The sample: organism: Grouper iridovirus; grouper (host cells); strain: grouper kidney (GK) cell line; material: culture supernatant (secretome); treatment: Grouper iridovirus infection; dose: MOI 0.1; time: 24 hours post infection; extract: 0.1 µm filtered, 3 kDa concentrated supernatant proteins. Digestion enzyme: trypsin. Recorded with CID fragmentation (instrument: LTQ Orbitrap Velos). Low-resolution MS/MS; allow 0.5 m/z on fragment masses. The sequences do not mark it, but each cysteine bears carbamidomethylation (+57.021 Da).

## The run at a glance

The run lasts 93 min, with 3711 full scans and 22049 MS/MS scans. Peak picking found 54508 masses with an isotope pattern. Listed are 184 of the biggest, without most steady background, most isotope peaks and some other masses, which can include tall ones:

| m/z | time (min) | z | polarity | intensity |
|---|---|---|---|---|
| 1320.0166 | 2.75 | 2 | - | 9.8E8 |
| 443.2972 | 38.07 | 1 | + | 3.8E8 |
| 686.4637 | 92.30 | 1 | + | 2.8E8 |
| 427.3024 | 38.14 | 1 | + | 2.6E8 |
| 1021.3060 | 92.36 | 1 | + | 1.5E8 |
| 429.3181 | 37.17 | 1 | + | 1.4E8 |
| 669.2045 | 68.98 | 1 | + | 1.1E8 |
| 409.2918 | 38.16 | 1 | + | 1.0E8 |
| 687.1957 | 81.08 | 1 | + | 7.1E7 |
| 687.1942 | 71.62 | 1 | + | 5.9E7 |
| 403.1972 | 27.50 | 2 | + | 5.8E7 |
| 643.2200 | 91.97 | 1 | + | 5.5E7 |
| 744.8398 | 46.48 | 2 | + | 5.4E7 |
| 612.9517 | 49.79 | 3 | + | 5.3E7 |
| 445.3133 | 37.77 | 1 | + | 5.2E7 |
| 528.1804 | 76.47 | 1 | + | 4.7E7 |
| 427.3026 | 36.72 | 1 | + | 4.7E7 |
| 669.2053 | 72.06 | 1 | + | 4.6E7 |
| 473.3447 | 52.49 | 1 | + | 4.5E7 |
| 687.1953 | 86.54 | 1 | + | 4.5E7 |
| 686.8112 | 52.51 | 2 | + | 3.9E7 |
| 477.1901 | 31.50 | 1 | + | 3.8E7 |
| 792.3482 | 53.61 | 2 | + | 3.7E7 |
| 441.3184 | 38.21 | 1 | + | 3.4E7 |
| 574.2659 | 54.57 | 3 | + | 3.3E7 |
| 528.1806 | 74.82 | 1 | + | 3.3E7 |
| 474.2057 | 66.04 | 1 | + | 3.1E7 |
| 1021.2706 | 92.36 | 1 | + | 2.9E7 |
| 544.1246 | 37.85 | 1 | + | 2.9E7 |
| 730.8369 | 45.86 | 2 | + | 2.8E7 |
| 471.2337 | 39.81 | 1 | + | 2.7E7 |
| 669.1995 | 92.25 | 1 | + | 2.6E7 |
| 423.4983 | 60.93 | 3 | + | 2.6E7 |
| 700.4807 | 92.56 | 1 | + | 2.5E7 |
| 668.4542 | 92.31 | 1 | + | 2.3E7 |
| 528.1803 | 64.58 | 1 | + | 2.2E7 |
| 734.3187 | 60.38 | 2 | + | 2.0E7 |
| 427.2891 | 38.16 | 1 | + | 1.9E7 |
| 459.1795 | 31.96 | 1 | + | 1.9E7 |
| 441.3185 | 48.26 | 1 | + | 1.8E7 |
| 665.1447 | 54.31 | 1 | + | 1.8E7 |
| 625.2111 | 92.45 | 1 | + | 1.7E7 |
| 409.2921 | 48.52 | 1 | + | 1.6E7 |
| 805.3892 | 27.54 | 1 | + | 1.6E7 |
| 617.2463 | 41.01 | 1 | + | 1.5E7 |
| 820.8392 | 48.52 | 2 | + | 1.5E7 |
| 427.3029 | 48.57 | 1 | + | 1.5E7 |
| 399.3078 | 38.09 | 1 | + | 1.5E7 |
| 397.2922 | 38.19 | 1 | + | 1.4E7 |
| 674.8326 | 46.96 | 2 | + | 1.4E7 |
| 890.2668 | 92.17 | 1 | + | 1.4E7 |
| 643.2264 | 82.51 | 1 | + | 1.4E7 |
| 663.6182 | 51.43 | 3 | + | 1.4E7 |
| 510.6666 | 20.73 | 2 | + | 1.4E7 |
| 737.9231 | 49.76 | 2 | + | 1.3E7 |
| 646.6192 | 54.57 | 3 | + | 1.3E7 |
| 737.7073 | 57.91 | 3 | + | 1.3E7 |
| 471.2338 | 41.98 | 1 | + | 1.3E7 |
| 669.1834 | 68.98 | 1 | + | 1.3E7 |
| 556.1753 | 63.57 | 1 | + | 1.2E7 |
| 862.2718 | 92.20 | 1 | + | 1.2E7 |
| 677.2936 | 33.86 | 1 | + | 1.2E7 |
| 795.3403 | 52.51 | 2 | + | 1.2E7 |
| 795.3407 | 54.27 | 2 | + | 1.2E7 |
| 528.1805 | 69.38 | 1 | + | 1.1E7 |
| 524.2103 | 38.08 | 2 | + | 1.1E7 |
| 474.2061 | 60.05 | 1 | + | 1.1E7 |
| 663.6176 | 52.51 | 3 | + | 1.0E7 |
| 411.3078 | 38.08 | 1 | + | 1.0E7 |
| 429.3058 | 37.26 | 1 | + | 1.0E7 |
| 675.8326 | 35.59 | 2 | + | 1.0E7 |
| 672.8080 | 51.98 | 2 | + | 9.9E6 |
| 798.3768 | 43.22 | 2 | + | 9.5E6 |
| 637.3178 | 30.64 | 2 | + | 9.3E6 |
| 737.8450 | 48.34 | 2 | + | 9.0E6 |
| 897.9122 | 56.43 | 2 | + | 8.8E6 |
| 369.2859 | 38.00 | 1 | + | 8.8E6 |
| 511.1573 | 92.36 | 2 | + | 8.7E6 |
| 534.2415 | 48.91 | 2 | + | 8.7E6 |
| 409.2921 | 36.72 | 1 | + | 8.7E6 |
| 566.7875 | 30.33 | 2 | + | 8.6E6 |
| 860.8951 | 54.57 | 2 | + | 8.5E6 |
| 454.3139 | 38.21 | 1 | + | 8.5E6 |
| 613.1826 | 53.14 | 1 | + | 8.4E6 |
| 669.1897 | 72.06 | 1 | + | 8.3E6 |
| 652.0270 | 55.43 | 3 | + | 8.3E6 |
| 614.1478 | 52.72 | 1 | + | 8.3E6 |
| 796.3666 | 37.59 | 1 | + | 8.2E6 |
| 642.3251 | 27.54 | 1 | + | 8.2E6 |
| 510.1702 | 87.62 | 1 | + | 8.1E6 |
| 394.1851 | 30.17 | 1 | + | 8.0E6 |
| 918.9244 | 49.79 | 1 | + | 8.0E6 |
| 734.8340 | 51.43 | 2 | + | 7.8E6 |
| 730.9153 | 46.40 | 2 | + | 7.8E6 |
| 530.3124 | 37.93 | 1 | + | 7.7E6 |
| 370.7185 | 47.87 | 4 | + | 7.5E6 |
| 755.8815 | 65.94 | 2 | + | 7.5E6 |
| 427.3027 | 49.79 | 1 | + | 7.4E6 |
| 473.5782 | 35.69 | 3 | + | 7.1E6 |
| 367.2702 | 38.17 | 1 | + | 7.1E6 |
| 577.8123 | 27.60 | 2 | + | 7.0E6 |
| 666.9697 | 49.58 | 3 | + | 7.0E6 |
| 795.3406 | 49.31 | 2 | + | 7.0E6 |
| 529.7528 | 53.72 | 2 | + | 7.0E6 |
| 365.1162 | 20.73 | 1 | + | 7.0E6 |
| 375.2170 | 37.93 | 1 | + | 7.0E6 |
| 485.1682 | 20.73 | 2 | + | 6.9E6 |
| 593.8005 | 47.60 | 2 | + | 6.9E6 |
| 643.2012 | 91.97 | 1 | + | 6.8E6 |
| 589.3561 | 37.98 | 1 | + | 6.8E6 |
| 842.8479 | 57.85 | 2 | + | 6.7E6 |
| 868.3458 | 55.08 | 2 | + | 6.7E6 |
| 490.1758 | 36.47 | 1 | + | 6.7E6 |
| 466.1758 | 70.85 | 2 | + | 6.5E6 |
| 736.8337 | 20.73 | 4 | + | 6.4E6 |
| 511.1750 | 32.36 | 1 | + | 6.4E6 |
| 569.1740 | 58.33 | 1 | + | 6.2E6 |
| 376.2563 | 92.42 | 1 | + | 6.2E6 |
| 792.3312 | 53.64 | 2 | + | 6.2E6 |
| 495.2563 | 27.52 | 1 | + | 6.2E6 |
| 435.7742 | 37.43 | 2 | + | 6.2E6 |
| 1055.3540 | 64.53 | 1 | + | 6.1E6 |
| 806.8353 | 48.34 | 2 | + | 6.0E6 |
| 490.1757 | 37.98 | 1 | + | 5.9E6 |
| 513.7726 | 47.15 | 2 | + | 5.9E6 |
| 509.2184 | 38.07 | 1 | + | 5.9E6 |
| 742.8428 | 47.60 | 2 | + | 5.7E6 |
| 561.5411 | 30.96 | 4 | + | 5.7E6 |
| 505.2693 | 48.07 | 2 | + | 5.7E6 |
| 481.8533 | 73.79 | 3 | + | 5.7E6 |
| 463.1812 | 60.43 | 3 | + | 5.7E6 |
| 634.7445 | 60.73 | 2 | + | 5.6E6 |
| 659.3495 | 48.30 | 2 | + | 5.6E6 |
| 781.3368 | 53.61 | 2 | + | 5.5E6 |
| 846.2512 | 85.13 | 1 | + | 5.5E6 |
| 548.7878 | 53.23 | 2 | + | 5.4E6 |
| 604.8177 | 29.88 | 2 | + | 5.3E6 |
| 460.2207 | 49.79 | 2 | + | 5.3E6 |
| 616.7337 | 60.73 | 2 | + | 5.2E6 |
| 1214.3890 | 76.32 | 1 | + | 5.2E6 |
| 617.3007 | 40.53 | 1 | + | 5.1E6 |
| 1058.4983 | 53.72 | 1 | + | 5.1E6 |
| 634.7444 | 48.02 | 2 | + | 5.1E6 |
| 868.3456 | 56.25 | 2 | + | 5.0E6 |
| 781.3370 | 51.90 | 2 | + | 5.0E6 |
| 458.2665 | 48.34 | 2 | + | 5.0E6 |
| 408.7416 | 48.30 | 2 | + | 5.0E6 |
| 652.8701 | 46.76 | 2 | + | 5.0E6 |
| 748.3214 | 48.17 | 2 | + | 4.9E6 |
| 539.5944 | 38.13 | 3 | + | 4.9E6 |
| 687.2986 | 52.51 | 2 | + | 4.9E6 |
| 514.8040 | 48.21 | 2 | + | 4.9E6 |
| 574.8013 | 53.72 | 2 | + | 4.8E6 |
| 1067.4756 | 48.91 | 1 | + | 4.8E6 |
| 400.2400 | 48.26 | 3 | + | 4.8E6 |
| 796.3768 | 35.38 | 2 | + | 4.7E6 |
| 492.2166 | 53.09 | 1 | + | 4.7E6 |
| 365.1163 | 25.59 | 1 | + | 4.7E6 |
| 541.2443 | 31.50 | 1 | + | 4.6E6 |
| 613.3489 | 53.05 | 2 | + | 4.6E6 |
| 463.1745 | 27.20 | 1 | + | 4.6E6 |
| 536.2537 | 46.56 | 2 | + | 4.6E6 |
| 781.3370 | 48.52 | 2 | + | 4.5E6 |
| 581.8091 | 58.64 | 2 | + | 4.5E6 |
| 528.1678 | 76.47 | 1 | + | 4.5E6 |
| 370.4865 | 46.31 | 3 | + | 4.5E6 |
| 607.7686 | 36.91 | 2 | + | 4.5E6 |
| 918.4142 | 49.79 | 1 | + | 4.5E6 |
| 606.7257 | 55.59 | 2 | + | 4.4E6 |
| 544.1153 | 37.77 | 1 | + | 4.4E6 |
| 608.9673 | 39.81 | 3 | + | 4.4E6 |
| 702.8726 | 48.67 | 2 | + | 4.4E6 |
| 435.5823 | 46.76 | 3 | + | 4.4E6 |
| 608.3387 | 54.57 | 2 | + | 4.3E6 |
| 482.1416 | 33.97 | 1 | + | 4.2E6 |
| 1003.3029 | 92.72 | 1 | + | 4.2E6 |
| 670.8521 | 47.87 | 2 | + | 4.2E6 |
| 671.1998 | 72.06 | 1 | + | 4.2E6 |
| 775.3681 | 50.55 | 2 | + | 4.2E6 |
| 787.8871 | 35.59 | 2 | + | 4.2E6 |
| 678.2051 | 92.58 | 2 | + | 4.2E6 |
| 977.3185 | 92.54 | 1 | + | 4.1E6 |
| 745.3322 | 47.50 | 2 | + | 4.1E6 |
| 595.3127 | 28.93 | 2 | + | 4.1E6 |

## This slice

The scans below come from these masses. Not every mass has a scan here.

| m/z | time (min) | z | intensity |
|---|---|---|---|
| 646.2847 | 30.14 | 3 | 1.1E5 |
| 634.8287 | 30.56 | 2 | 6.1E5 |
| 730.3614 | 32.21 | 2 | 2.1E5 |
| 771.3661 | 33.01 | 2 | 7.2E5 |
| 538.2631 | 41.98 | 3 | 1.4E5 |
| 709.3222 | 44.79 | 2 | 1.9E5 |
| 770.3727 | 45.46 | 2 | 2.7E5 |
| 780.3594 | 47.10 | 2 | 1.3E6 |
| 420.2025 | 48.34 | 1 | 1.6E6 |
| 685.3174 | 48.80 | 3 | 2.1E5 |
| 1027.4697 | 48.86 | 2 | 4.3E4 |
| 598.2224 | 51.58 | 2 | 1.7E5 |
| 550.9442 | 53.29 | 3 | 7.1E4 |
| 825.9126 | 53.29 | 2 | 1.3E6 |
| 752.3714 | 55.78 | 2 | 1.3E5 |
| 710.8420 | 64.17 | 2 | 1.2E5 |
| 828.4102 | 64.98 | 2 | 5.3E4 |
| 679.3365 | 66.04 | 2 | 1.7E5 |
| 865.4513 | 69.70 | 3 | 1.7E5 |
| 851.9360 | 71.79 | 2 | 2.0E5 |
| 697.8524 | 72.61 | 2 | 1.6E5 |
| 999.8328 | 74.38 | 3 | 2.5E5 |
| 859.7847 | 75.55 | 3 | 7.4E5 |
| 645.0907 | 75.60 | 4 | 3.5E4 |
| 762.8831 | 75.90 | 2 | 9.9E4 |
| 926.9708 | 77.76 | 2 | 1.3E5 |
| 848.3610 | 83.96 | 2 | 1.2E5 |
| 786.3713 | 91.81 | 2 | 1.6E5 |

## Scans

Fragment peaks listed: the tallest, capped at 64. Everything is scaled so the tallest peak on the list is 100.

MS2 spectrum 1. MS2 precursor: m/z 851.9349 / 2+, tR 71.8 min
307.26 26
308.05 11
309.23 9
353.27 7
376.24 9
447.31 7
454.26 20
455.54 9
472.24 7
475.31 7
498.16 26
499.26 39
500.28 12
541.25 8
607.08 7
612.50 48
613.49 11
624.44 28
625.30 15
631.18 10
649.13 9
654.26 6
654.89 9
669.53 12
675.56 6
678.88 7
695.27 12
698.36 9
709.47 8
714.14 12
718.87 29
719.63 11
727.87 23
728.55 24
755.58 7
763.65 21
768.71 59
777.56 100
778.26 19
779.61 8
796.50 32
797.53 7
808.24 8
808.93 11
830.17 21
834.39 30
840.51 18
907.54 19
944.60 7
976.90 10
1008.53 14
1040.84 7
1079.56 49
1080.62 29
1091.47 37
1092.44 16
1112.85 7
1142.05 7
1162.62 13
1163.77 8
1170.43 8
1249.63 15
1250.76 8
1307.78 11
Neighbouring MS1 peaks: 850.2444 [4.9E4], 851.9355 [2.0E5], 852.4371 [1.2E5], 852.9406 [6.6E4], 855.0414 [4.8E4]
Peptide: RVVVSAPSPDAPMFVM
Reliability: near certain
Competing matches: none close
What each peak is:
mz,ion
624.44,y5+
695.27,y6+
907.54,y8+
1091.47,y10+
1162.62,y11+
1249.63,y12+
454.26,b4+
541.25,b5+
612.50,b6+
709.47,b7+
796.50,b8+
447.31,b9++
1008.53,b10+
1079.56,b11+
1307.78,b13+
777.56,b15++
779.61,b8-NH3+
613.49,b6+ isotope
625.30,y5+ isotope
797.53,b8+ isotope
1080.62,b11+ isotope
1092.44,y10+ isotope
1163.77,y11+ isotope
1250.76,y12+ isotope

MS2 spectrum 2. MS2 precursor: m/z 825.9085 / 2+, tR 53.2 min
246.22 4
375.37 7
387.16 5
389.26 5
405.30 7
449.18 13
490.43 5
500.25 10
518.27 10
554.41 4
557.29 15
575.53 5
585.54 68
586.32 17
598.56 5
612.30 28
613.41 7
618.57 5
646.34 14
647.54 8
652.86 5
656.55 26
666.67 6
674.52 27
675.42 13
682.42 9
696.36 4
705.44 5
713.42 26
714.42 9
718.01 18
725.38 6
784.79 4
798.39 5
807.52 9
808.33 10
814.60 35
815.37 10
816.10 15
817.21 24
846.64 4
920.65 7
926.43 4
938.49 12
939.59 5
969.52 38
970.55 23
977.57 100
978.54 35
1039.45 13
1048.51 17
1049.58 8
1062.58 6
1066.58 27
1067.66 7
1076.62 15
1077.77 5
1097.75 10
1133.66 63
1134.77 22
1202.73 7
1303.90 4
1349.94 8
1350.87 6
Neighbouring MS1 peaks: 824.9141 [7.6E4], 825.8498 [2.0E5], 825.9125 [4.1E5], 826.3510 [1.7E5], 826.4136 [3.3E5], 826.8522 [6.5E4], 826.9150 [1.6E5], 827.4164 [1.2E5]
Peptide: SEMGLGVYTQPIEAR
Reliability: near certain
Competing matches: none close
What each peak is:
mz,ion
246.22,y2+
375.37,y3+
585.54,y5+
713.42,y6+
814.60,y7+
977.57,y8+
1076.62,y9+
1133.66,y10+
1303.90,y12+
718.01,y13++
405.30,b4+
518.27,b5+
674.52,b7+
938.49,b9+
1066.58,b10+
696.36,y6-NH3+
387.16,b4-H2O+
500.25,b5-H2O+
557.29,b6-H2O+
1048.51,b10-H2O+
490.43,a5+
646.34,a7+
817.21,precursor-H2O++
675.42,b7+ isotope
714.42,y6+ isotope
939.59,b9+ isotope
978.54,y8+ isotope
1049.58,b10-H2O+ isotope
1067.66,b10+ isotope
1077.77,y9+ isotope
1134.77,y10+ isotope

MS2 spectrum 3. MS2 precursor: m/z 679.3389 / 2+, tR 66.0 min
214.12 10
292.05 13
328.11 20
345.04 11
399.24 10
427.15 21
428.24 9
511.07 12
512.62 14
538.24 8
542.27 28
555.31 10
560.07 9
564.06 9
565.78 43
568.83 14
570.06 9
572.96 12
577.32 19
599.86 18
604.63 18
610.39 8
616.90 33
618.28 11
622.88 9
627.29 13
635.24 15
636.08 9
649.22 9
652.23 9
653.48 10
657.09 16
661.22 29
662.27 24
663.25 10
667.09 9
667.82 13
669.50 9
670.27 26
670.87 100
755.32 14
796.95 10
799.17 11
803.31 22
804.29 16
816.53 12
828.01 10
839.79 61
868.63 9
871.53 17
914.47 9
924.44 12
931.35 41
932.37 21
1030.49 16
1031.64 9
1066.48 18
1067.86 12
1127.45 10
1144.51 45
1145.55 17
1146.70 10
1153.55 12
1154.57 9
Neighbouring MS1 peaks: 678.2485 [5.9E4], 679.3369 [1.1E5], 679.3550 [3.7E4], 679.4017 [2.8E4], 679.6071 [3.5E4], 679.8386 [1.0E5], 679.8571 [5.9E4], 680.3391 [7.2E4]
Peptide: NVNVQNFHISW
Reliability: near certain
Competing matches: none close
What each peak is:
mz,ion
292.05,y2+
542.27,y4+
803.31,y6+
931.35,y7+
1030.49,y8+
1144.51,y9+
572.96,y9++
214.12,b2+
328.11,b3+
427.15,b4+
555.31,b5+
1066.48,b9+
1153.55,b10+
1127.45,y9-NH3+
538.24,b5-NH3+
652.23,b6-NH3+
399.24,a4+
670.27,precursor-H2O++
932.37,y7+ isotope
1031.64,y8+ isotope
1145.55,y9+ isotope
1154.57,b10+ isotope

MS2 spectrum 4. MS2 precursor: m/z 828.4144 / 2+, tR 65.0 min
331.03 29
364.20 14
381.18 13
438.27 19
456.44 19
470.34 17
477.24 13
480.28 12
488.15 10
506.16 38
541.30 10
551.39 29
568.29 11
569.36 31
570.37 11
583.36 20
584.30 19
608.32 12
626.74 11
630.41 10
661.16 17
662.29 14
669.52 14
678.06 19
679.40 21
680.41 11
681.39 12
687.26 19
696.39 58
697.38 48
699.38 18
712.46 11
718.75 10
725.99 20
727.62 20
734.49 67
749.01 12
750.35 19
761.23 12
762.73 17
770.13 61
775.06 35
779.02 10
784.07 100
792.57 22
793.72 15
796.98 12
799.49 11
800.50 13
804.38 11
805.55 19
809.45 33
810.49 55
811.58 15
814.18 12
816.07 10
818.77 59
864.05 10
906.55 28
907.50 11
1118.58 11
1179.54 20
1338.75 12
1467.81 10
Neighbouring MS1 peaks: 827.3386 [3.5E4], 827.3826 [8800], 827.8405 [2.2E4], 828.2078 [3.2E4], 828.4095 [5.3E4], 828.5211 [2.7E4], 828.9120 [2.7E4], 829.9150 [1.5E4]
Peptide: IHILPSMNPDGYEVA
Reliability: toss-up
Competing matches: IHLLPSMNPDGYEVA, toss-up
What each peak is, taking the likeliest candidate:
mz,ion
750.35,y7+
1179.54,y11+
364.20,b3+
477.24,b4+
792.57,b7+
906.55,b8+
1118.58,b10+
1338.75,b12+
1467.81,b13+
734.49,b13++
784.07,b14++
907.50,b8+ isotope

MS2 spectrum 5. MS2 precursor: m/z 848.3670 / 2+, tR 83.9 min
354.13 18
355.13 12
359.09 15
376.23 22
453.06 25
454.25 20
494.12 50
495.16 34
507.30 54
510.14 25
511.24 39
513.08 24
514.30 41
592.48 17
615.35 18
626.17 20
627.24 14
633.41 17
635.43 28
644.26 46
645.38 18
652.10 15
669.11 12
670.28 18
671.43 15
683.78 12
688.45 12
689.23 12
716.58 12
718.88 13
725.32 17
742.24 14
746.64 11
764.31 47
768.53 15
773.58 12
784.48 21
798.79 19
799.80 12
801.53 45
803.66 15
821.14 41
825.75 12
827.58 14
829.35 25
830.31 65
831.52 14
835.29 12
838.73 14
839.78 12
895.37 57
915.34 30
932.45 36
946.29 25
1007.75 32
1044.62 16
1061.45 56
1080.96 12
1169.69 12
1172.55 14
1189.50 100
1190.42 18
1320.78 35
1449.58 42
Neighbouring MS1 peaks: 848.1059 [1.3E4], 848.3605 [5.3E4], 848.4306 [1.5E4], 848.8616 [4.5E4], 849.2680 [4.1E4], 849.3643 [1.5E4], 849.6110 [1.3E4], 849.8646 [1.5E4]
Peptide: AAPFNNWMEGAMEDL
Reliability: near certain
Competing matches: none close
What each peak is:
mz,ion
376.23,y3+
507.30,y4+
635.43,y6+
764.31,y7+
895.37,y8+
615.35,b6+
801.53,b7+
932.45,b8+
1061.45,b9+
1189.50,b11+
1449.58,b13+
915.34,b8-NH3+
1172.55,b11-NH3+
1190.42,b11+ isotope

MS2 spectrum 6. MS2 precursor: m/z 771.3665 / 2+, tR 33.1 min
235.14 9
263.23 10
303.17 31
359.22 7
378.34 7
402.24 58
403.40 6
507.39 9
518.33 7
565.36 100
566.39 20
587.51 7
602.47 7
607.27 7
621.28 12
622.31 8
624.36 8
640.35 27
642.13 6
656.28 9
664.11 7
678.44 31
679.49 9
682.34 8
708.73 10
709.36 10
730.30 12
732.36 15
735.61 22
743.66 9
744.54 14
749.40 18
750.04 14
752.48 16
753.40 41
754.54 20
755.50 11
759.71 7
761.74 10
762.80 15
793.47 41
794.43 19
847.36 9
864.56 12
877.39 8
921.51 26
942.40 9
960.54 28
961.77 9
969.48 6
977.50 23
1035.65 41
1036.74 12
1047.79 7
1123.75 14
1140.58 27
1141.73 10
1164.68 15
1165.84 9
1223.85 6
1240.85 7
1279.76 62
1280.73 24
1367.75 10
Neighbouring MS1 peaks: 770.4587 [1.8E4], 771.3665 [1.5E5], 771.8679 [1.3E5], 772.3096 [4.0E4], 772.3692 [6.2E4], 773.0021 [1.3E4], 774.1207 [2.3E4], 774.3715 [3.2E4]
Peptide: no peptide assigned

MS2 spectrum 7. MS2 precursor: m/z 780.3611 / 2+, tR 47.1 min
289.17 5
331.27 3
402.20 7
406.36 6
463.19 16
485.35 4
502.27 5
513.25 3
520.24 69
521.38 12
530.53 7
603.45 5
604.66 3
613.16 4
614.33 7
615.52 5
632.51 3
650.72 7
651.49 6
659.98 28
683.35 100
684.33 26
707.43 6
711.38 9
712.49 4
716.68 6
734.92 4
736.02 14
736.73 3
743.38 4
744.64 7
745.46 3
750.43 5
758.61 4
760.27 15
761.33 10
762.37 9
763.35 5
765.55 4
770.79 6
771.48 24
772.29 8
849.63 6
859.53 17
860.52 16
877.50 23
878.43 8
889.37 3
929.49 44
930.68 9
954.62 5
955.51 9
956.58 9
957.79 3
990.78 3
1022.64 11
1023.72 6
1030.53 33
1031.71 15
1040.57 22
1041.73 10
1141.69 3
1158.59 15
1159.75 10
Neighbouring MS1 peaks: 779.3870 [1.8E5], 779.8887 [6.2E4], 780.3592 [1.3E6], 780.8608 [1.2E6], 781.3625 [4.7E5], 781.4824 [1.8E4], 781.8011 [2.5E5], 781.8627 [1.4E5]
Peptide: AGLCQTFVYGGCRA
Reliability: near certain
Competing matches: none close
What each peak is:
mz,ion
406.36,y3+
463.19,y4+
520.24,y5+
683.35,y6+
929.49,y8+
1030.53,y9+
1158.59,y10+
659.98,y11++
402.20,b4+
877.50,b8+
1040.57,b9+
513.25,b5-NH3+
614.33,b6-NH3+
859.53,b8-H2O+
750.43,a7+
736.02,b13++ or y13-H2O++
771.48,precursor-H2O++
521.38,y5+ isotope
684.33,y6+ isotope
878.43,b8+ isotope
930.68,y8+ isotope
1031.71,y9+ isotope
1041.73,b9+ isotope
1159.75,y10+ isotope

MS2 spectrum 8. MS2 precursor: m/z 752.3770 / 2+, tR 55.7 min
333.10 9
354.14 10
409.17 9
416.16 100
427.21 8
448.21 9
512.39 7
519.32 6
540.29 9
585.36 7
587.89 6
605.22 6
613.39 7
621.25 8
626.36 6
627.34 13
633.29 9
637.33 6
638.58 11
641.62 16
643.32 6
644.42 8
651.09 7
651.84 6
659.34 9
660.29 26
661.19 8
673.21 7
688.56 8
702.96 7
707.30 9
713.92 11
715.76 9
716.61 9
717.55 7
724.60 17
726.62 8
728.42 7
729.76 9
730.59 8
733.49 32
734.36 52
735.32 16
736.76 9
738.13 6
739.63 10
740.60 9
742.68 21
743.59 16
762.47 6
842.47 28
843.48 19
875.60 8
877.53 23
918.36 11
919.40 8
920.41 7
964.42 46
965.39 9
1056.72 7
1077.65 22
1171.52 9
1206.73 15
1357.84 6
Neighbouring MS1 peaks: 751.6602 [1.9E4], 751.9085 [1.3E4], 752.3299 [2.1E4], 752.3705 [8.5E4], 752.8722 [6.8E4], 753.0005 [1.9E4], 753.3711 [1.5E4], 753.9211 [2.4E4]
Peptide: ALIELSDENADWK
Reliability: near certain
Competing matches: none close
What each peak is:
mz,ion
333.10,y2+
448.21,y3+
519.32,y4+
633.29,y5+
762.47,y6+
877.53,y7+
964.42,y8+
1077.65,y9+
1206.73,y10+
427.21,b4+
540.29,b5+
627.34,b6+
742.68,b7+
1056.72,b10+
1171.52,b11+
1357.84,b12+
724.60,b7-H2O+
512.39,a5+
965.39,y8+ isotope

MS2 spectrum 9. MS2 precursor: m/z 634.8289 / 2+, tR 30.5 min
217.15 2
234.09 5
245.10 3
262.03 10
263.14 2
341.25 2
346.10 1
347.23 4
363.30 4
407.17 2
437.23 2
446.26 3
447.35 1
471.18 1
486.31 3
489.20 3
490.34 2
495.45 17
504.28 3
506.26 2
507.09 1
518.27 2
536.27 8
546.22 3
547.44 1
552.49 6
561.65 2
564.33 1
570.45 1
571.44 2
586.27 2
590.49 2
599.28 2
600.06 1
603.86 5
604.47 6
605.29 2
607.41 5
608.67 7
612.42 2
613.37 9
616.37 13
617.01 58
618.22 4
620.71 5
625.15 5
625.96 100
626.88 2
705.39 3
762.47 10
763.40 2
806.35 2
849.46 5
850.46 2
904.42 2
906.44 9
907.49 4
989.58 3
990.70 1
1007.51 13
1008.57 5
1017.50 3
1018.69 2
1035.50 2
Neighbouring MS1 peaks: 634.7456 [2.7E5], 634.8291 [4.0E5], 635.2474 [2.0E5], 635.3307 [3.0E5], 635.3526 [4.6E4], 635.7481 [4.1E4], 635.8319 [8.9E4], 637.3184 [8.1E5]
Peptide: FNTGSGTASVISK
Reliability: near certain
Competing matches: none close
What each peak is:
mz,ion
347.23,y3+
446.26,y4+
604.47,y6+
705.39,y7+
762.47,y8+
849.46,y9+
906.44,y10+
1007.51,y11+
504.28,y11++
262.03,b2+
363.30,b3+
1035.50,b11+
989.58,y11-H2O+
495.45,y11-H2O++
245.10,b2-NH3+
346.10,b3-NH3+
489.20,b5-H2O+
546.22,b6-H2O+
904.42,b10-H2O+
1017.50,b11-H2O+
536.27,a6+
625.96,precursor-H2O++
605.29,y6+ isotope
763.40,y8+ isotope
850.46,y9+ isotope
907.49,y10+ isotope
990.70,y11-H2O+ isotope
1008.57,y11+ isotope
1018.69,b11-H2O+ isotope

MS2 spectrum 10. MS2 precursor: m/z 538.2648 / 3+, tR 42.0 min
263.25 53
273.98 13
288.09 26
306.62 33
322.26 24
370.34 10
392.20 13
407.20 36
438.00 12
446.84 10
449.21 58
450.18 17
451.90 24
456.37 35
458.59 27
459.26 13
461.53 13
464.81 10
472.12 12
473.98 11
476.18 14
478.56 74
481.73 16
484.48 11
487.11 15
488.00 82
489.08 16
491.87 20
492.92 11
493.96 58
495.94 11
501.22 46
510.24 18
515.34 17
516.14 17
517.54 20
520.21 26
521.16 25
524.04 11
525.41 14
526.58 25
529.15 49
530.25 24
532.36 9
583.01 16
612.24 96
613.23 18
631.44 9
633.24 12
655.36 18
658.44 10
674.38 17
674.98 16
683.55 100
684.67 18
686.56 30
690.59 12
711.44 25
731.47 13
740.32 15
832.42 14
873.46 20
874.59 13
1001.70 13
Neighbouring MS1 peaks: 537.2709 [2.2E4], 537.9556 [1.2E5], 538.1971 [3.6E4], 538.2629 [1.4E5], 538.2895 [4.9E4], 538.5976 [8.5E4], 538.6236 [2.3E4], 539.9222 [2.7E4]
Peptide: KAGLCQPFVYGGCR
Reliability: near certain
Competing matches: none close
What each peak is:
mz,ion
392.20,y3+
449.21,y4+
612.24,y5+
306.62,y5++
711.44,y6+
478.56,y8++
370.34,b4+
658.44,b6+
451.90,b8++
1001.70,b9+
501.22,b9++
583.01,b10++
450.18,y4+ isotope
613.23,y5+ isotope

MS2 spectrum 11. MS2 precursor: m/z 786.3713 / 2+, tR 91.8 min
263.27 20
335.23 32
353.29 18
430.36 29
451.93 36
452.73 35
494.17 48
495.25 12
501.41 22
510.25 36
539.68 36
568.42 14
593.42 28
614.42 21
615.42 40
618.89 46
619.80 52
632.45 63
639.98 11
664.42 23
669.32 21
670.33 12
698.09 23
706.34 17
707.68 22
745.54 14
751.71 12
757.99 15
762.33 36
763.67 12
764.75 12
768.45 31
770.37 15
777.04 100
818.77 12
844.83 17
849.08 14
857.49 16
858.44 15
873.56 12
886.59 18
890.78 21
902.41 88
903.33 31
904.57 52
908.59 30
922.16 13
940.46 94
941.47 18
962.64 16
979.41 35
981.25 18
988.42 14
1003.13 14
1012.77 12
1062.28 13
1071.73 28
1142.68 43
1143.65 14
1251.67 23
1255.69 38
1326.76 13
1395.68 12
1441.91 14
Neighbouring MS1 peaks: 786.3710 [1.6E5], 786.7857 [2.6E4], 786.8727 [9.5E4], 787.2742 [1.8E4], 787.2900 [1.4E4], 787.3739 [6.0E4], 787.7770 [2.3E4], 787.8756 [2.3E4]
Peptide: SNIDAMFEAYIANL
Reliability: near certain
Competing matches: none close
What each peak is:
mz,ion
593.42,y5+
664.42,y6+
940.46,y8+
1071.73,y9+
1142.68,y10+
501.41,b5+
632.45,b6+
908.59,b8+
979.41,b9+
1255.69,b11+
1326.76,b12+
614.42,b6-H2O+
615.42,b6-NH3+
962.64,b9-NH3+
430.36,b4+ or y4+
777.04,precursor-H2O++
941.47,y8+ isotope
1143.65,y10+ isotope

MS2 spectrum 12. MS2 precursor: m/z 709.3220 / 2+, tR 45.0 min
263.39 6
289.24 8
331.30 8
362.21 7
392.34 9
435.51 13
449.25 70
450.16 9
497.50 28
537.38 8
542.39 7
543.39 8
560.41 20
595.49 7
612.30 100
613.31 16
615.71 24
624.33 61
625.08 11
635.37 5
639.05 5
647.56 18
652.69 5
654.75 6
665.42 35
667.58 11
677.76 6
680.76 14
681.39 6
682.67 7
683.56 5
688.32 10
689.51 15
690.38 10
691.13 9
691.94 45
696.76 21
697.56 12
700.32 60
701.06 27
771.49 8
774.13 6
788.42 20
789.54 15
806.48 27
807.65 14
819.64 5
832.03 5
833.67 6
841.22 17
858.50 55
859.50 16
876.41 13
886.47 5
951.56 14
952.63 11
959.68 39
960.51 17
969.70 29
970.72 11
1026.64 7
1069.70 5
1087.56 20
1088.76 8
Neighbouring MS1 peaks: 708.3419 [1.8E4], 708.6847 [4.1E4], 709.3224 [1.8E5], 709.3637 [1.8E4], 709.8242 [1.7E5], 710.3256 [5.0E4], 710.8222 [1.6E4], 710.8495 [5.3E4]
Peptide: GLCQTFVYGGCR
Reliability: near certain
Competing matches: none close
What each peak is:
mz,ion
392.34,y3+
449.25,y4+
612.30,y5+
858.50,y7+
959.68,y8+
1087.56,y9+
624.33,y10++
331.30,b3+
560.41,b5+
806.48,b7+
1026.64,b9+
1069.70,y9-H2O+
542.39,b5-H2O+
543.39,b5-NH3+
788.42,b7-H2O+
951.56,b8-H2O+
700.32,precursor-H2O++
450.16,y4+ isotope
613.31,y5+ isotope
807.65,b7+ isotope
859.50,y7+ isotope
952.63,b8-H2O+ isotope
960.51,y8+ isotope

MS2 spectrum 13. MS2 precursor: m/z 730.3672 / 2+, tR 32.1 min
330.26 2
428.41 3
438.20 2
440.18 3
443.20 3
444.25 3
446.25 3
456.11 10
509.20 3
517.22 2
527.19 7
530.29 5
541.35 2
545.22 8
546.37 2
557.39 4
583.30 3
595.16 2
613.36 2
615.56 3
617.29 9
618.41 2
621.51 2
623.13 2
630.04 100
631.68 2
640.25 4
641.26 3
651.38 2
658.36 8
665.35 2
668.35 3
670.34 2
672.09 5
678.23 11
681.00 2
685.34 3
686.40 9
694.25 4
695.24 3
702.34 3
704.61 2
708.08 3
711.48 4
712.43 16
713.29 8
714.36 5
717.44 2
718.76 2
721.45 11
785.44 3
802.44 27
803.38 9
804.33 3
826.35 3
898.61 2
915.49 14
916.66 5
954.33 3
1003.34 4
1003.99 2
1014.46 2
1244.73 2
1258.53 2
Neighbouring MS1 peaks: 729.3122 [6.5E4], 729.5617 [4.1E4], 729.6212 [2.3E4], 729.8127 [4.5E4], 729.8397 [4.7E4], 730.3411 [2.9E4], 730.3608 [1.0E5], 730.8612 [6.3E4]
Peptide: SQDDIVANSQNLR
Reliability: toss-up
Competing matches: SQDDVIANSQNLR, toss-up
What each peak is, taking the likeliest candidate:
mz,ion
530.29,y4+
617.29,y5+
802.44,y7+
1244.73,y11+
446.25,b4+
658.36,b6+
785.44,y7-NH3+
640.25,b6-H2O+
711.48,b7-H2O+
712.43,b7-NH3+
826.35,b8-NH3+
721.45,precursor-H2O++
618.41,y5+ isotope
713.29,b7-NH3+ isotope
803.38,y7+ isotope

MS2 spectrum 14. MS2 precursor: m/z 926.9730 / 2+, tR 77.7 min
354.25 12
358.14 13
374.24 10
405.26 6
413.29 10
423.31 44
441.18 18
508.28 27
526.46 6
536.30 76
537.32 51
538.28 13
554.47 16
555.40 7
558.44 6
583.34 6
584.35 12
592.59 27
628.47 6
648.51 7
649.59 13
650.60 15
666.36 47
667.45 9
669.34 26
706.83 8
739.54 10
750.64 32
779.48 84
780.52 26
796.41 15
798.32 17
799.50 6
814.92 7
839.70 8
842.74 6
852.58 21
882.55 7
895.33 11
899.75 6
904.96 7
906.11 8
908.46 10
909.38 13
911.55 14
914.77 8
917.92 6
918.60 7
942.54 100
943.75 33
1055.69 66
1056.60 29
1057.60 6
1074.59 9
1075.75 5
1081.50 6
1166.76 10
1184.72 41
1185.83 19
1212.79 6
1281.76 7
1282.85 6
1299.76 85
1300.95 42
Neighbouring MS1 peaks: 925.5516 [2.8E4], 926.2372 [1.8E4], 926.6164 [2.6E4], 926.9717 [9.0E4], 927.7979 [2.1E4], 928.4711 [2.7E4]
Peptide: (pyro)-QLESIDELYLEYAKR
Reliability: near certain
Competing matches: none close
What each peak is:
mz,ion
374.24,y3+
666.36,y5+
779.48,y6+
942.54,y7+
1055.69,y8+
1184.72,y9+
1299.76,y10+
650.60,y10++
706.83,y11++
750.64,y12++
814.92,y13++
354.25,b3+
441.18,b4+
554.47,b5+
669.34,b6+
798.32,b7+
911.55,b8+
1074.59,b9+
648.51,y5-H2O+
1281.76,y10-H2O+
423.31,b4-H2O+
536.30,b5-H2O+
413.29,a4+
526.46,a5+
917.92,precursor-H2O++
555.40,b5+ isotope
667.45,y5+ isotope
780.52,y6+ isotope
799.50,b7+ isotope
1075.75,b9+ isotope
1185.83,y9+ isotope
1282.85,y10-H2O+ isotope
1300.95,y10+ isotope

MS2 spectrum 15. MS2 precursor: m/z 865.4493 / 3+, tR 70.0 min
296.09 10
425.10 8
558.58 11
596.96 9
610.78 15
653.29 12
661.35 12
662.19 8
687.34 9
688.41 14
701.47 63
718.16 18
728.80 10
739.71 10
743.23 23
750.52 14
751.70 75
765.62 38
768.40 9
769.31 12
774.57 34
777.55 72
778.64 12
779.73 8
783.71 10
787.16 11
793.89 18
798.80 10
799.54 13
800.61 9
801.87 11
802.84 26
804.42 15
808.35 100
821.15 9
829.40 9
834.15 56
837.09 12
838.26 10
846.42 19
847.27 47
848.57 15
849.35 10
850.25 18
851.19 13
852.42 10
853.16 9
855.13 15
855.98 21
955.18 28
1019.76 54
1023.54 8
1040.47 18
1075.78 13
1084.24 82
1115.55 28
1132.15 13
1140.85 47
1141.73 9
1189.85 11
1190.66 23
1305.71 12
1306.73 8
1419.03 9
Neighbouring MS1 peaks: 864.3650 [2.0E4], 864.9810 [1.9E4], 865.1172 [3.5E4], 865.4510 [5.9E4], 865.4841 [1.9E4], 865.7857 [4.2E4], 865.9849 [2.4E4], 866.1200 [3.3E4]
Peptide: LTVLEENQIPHGFPTIDM(ox)GPQLK with an M+1 precursor
Reliability: very likely
Competing matches: none close
What each peak is:
mz,ion
804.42,y7+
1115.55,y10+
728.80,y13++
777.55,y14++
834.15,y15++
955.18,y17++
1019.76,y18++
1084.24,y19++
1140.85,y20++
793.89,y21+++
799.54,b7+
1040.47,b9+
296.09,b3-H2O+
1023.54,b9-NH3+

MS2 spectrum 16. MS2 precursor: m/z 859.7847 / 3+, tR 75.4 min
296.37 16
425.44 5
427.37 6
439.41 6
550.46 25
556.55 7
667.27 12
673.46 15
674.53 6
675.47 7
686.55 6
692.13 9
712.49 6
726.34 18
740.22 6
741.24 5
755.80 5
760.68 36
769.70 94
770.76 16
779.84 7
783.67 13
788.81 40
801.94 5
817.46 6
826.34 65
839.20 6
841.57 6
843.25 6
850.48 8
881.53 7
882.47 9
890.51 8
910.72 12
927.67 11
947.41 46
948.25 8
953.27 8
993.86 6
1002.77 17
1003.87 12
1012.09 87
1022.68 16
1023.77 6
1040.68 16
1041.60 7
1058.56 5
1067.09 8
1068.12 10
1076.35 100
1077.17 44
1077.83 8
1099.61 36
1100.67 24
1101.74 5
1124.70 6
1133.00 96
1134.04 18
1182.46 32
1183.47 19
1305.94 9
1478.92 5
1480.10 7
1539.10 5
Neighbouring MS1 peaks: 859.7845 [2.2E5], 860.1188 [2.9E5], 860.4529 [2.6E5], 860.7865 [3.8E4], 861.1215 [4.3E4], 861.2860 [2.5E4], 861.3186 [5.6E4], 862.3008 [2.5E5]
Peptide: LTVLEENQIPHGFPTIDMGPQLK
Reliability: near certain
Competing matches: none close
What each peak is:
mz,ion
673.46,y6+
1002.77,y9+
1099.61,y10+
550.46,y10++
769.70,y14++
826.34,y15++
947.41,y17++
1076.35,y19++
1133.00,y20++
755.80,y20+++
1182.46,y21++
427.37,b4+
556.55,b5+
927.67,b8+
1040.68,b9+
1478.92,b13+
740.22,b13++
839.20,b15++
953.27,b17++
760.68,y14-H2O++
1067.09,y19-H2O++
296.37,b3-H2O+
1022.68,b9-H2O+
788.81,b14++ or y21+++
674.53,y6+ isotope
1003.87,y9+ isotope
1023.77,b9-H2O+ isotope
1041.60,b9+ isotope
1100.67,y10+ isotope

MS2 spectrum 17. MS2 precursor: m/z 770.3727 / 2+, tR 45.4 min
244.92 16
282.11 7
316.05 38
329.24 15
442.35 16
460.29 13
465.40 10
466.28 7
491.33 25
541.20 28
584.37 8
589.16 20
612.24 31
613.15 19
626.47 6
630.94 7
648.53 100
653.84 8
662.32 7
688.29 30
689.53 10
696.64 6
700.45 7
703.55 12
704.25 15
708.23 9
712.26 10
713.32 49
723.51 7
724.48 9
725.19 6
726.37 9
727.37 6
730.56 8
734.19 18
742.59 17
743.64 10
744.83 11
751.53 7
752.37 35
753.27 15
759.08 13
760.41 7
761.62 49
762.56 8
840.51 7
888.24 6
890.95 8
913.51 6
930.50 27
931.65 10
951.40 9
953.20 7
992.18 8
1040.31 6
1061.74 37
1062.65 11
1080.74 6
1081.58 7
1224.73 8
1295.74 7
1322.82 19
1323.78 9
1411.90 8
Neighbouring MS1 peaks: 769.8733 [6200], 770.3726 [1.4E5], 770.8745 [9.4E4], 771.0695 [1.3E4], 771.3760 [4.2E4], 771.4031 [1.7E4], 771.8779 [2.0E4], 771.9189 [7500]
Peptide: DEAYMNKVELEAK
Reliability: near certain
Competing matches: none close
What each peak is:
mz,ion
460.29,y4+
589.16,y5+
688.29,y6+
930.50,y8+
1061.74,y9+
1224.73,y10+
1295.74,y11+
648.53,y11++
713.32,y12++
244.92,b2+
316.05,b3+
951.40,b8+
329.24,y3-H2O+
442.35,y4-H2O+
913.51,y8-NH3+
761.62,precursor-H2O++
931.65,y8+ isotope
1062.65,y9+ isotope

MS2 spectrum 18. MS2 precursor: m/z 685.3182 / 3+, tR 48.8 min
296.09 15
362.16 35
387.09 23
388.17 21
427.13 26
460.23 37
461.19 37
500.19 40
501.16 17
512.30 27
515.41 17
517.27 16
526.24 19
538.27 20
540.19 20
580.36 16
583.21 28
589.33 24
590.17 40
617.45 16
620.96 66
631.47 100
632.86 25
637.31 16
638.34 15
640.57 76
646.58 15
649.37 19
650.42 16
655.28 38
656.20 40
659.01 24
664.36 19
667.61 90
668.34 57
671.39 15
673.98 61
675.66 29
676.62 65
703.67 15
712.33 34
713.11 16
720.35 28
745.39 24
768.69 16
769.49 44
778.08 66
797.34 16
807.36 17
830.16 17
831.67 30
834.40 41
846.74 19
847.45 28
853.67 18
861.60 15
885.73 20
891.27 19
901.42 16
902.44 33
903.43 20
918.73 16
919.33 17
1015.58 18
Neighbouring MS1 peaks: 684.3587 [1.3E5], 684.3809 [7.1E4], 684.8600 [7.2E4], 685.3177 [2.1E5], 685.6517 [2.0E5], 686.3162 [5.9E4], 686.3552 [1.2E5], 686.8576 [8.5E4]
Peptide: ISDAIMNMQENSMQVSQK
Reliability: near certain
Competing matches: none close
What each peak is:
mz,ion
362.16,y3+
461.19,y4+
589.33,y5+
720.35,y6+
807.36,y7+
526.24,y9++
590.17,y10++
655.28,y11++
712.33,y12++
778.08,y13++
834.40,y14++
387.09,b4+
500.19,b5+
745.39,b7+
667.61,b12++
797.34,b14++
846.74,b15++
501.16,b5+ isotope

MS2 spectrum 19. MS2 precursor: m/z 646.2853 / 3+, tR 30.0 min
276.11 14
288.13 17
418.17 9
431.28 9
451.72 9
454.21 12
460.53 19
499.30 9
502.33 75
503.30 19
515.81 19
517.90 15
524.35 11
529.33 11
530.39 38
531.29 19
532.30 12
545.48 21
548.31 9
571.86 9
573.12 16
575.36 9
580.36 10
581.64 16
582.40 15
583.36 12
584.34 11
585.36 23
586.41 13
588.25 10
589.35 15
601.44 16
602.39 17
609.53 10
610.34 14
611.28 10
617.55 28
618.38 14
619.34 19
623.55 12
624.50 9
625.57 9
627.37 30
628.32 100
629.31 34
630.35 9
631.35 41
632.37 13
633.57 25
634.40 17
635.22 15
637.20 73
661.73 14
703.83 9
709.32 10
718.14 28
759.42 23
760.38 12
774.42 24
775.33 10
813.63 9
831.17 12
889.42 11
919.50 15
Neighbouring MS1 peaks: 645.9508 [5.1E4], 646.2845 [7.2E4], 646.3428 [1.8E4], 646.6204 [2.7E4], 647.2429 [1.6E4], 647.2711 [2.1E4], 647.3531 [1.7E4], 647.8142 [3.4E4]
Peptide: WKCDAIDQCQEPETR with an M+1 precursor
Reliability: near certain
Competing matches: none close
What each peak is:
mz,ion
276.11,y2+
502.33,y4+
631.35,y5+
759.42,y6+
919.50,y7+
460.53,y7++
524.35,y8++
774.42,b6+
889.42,b7+
589.35,b9++
718.14,b11++
831.17,b13++
503.30,y4+ isotope
632.37,y5+ isotope
760.38,y6+ isotope
775.33,b6+ isotope

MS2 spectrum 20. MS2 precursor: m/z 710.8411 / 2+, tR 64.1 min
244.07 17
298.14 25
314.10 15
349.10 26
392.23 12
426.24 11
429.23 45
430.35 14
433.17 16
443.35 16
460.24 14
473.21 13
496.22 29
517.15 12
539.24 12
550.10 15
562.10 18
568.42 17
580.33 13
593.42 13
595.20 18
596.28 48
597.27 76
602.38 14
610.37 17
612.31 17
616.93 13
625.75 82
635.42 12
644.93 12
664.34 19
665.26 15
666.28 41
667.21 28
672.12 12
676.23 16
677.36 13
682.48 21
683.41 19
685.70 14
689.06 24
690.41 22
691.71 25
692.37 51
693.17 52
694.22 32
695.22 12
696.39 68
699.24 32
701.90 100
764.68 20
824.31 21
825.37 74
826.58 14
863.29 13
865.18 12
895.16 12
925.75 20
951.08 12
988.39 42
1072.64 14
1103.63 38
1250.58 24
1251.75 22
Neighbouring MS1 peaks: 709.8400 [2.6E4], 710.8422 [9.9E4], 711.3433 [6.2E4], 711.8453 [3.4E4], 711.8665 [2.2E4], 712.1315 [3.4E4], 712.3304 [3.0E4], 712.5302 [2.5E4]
Peptide: AVFDYIDTFSSR
Reliability: near certain
Competing matches: none close
What each peak is:
mz,ion
349.10,y3+
496.22,y4+
597.27,y5+
825.37,y7+
988.39,y8+
1103.63,y9+
1250.58,y10+
625.75,y10++
433.17,b4+
596.28,b5+
824.31,b7+
244.07,y2-H2O+
701.90,precursor-H2O++
1251.75,y10+ isotope

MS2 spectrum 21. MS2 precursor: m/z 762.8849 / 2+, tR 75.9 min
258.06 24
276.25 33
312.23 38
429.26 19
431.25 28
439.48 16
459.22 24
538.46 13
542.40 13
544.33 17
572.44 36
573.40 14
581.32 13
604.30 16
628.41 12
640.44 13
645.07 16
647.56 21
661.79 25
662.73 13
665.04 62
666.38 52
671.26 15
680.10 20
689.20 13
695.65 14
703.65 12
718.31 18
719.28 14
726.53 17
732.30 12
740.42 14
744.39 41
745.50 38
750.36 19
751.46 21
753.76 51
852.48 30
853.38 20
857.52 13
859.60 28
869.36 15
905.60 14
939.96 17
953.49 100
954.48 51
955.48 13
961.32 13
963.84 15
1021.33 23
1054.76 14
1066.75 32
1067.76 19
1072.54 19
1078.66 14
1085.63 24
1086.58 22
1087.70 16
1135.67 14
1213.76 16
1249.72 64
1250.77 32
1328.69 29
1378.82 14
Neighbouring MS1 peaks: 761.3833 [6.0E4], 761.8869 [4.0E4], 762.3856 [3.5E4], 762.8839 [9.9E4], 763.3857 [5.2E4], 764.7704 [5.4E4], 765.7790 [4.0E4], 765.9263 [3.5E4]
Peptide: PVDFITADKFDEK
Reliability: near certain
Competing matches: none close
What each peak is:
mz,ion
276.25,y2+
538.46,y4+
666.38,y5+
852.48,y7+
953.49,y8+
1066.75,y9+
1213.76,y10+
1328.69,y11+
665.04,y11++
312.23,b3+
459.22,b4+
572.44,b5+
744.39,b7+
859.60,b8+
1249.72,b11+
1378.82,b12+
726.53,b7-H2O+
431.25,a4+
544.33,a5+
753.76,precursor-H2O++
573.40,b5+ isotope
853.38,y7+ isotope
954.48,y8+ isotope
1067.76,y9+ isotope
1250.77,b11+ isotope

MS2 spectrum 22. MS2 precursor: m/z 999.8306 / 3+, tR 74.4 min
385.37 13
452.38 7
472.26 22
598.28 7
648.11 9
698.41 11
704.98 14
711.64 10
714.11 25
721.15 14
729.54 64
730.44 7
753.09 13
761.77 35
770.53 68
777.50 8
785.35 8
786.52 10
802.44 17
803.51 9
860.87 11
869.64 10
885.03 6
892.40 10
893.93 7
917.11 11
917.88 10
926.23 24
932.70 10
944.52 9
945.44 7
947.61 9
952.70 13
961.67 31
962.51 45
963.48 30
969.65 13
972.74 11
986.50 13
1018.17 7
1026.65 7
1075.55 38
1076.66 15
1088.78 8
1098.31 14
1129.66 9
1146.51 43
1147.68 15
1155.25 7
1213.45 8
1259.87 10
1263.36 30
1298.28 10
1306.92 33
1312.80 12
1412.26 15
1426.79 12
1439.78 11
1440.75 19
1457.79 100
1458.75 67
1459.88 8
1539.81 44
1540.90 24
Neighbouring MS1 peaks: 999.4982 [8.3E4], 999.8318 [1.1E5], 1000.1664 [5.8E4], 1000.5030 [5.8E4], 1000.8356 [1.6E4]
Peptide: ADHQPLTEASYVNIPTIALCNTDSPLR with an M+1 precursor
Reliability: very likely
Competing matches: none close
What each peak is:
mz,ion
385.37,y3+
472.26,y4+
802.44,y7+
962.51,y8+
1075.55,y9+
1146.51,y10+
1457.79,y13+
729.54,y13++
452.38,b4+
892.40,b8+
1213.45,b11+
1426.79,b13+
714.11,b13++
1539.81,b14+
770.53,b14++
869.64,b16++
926.23,b17++
961.67,b18++
1098.31,b20++
1155.25,b21++
1263.36,b23++
1306.92,b24++
785.35,y7-NH3+
944.52,y8-H2O+
1439.78,y13-H2O+
1440.75,y13-NH3+
704.98,b13-H2O++
917.11,b17-H2O++
952.70,b18-H2O++
803.51,y7+ isotope
1076.66,y9+ isotope
1147.68,y10+ isotope
1458.75,y13+ isotope
1540.90,b14+ isotope

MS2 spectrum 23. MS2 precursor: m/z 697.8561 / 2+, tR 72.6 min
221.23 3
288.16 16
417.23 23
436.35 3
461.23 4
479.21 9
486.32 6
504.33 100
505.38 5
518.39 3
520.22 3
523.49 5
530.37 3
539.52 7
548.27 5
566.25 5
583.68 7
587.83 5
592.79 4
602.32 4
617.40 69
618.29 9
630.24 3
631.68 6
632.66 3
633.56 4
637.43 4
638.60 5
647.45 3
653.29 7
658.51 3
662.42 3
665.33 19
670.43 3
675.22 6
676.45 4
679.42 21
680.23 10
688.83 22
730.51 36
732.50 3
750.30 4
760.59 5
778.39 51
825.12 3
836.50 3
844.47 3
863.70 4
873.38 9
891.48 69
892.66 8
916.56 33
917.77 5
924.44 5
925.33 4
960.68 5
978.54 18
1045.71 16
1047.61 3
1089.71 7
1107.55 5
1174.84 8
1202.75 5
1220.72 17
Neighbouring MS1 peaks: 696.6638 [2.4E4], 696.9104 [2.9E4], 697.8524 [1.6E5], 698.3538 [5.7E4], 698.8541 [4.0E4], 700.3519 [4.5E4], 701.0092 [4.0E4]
Peptide: GYEEWLLSEIR
Reliability: near certain
Competing matches: none close
What each peak is:
mz,ion
288.16,y2+
417.23,y3+
504.33,y4+
617.40,y5+
730.51,y6+
916.56,y7+
1045.71,y8+
523.49,y8++
587.83,y9++
221.23,b2+
479.21,b4+
665.33,b5+
778.39,b6+
891.48,b7+
978.54,b8+
1107.55,b9+
1220.72,b10+
486.32,y4-H2O+
461.23,b4-H2O+
873.38,b7-H2O+
1202.75,b10-H2O+
688.83,precursor-H2O++
505.38,y4+ isotope
618.29,y5+ isotope
892.66,b7+ isotope

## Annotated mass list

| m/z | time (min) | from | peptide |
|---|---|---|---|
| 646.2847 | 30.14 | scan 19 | WKCDAIDQCQEPETR with an M+1 precursor |
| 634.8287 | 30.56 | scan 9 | FNTGSGTASVISK |
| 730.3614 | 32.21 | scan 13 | SQDDIVANSQNLR (only a guess) |
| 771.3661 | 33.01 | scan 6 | not assigned |
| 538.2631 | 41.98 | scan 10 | KAGLCQPFVYGGCR |
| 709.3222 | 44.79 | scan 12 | GLCQTFVYGGCR |
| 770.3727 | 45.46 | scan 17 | DEAYMNKVELEAK |
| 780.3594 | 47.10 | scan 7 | AGLCQTFVYGGCRA |
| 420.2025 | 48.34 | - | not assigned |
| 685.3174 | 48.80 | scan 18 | ISDAIMNMQENSMQVSQK |
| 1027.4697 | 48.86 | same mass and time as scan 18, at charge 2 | ISDAIMNMQENSMQVSQK |
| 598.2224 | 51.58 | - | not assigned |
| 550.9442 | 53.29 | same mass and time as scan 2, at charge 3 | SEMGLGVYTQPIEAR |
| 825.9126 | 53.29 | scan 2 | SEMGLGVYTQPIEAR |
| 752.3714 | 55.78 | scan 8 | ALIELSDENADWK |
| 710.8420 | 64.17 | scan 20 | AVFDYIDTFSSR |
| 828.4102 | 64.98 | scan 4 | IHILPSMNPDGYEVA (I or L uncertain) |
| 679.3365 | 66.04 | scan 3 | NVNVQNFHISW |
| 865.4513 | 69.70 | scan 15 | LTVLEENQIPHGFPTIDM(ox)GPQLK with an M+1 precursor |
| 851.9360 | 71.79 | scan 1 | RVVVSAPSPDAPMFVM |
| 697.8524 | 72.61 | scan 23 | GYEEWLLSEIR |
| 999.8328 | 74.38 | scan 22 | ADHQPLTEASYVNIPTIALCNTDSPLR with an M+1 precursor |
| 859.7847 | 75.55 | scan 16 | LTVLEENQIPHGFPTIDMGPQLK |
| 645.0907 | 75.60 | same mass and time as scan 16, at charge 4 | LTVLEENQIPHGFPTIDMGPQLK |
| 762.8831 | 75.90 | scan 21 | PVDFITADKFDEK |
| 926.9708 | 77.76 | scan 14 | (pyro)-QLESIDELYLEYAKR |
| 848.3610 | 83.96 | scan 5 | AAPFNNWMEGAMEDL |
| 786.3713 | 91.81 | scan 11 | SNIDAMFEAYIANL |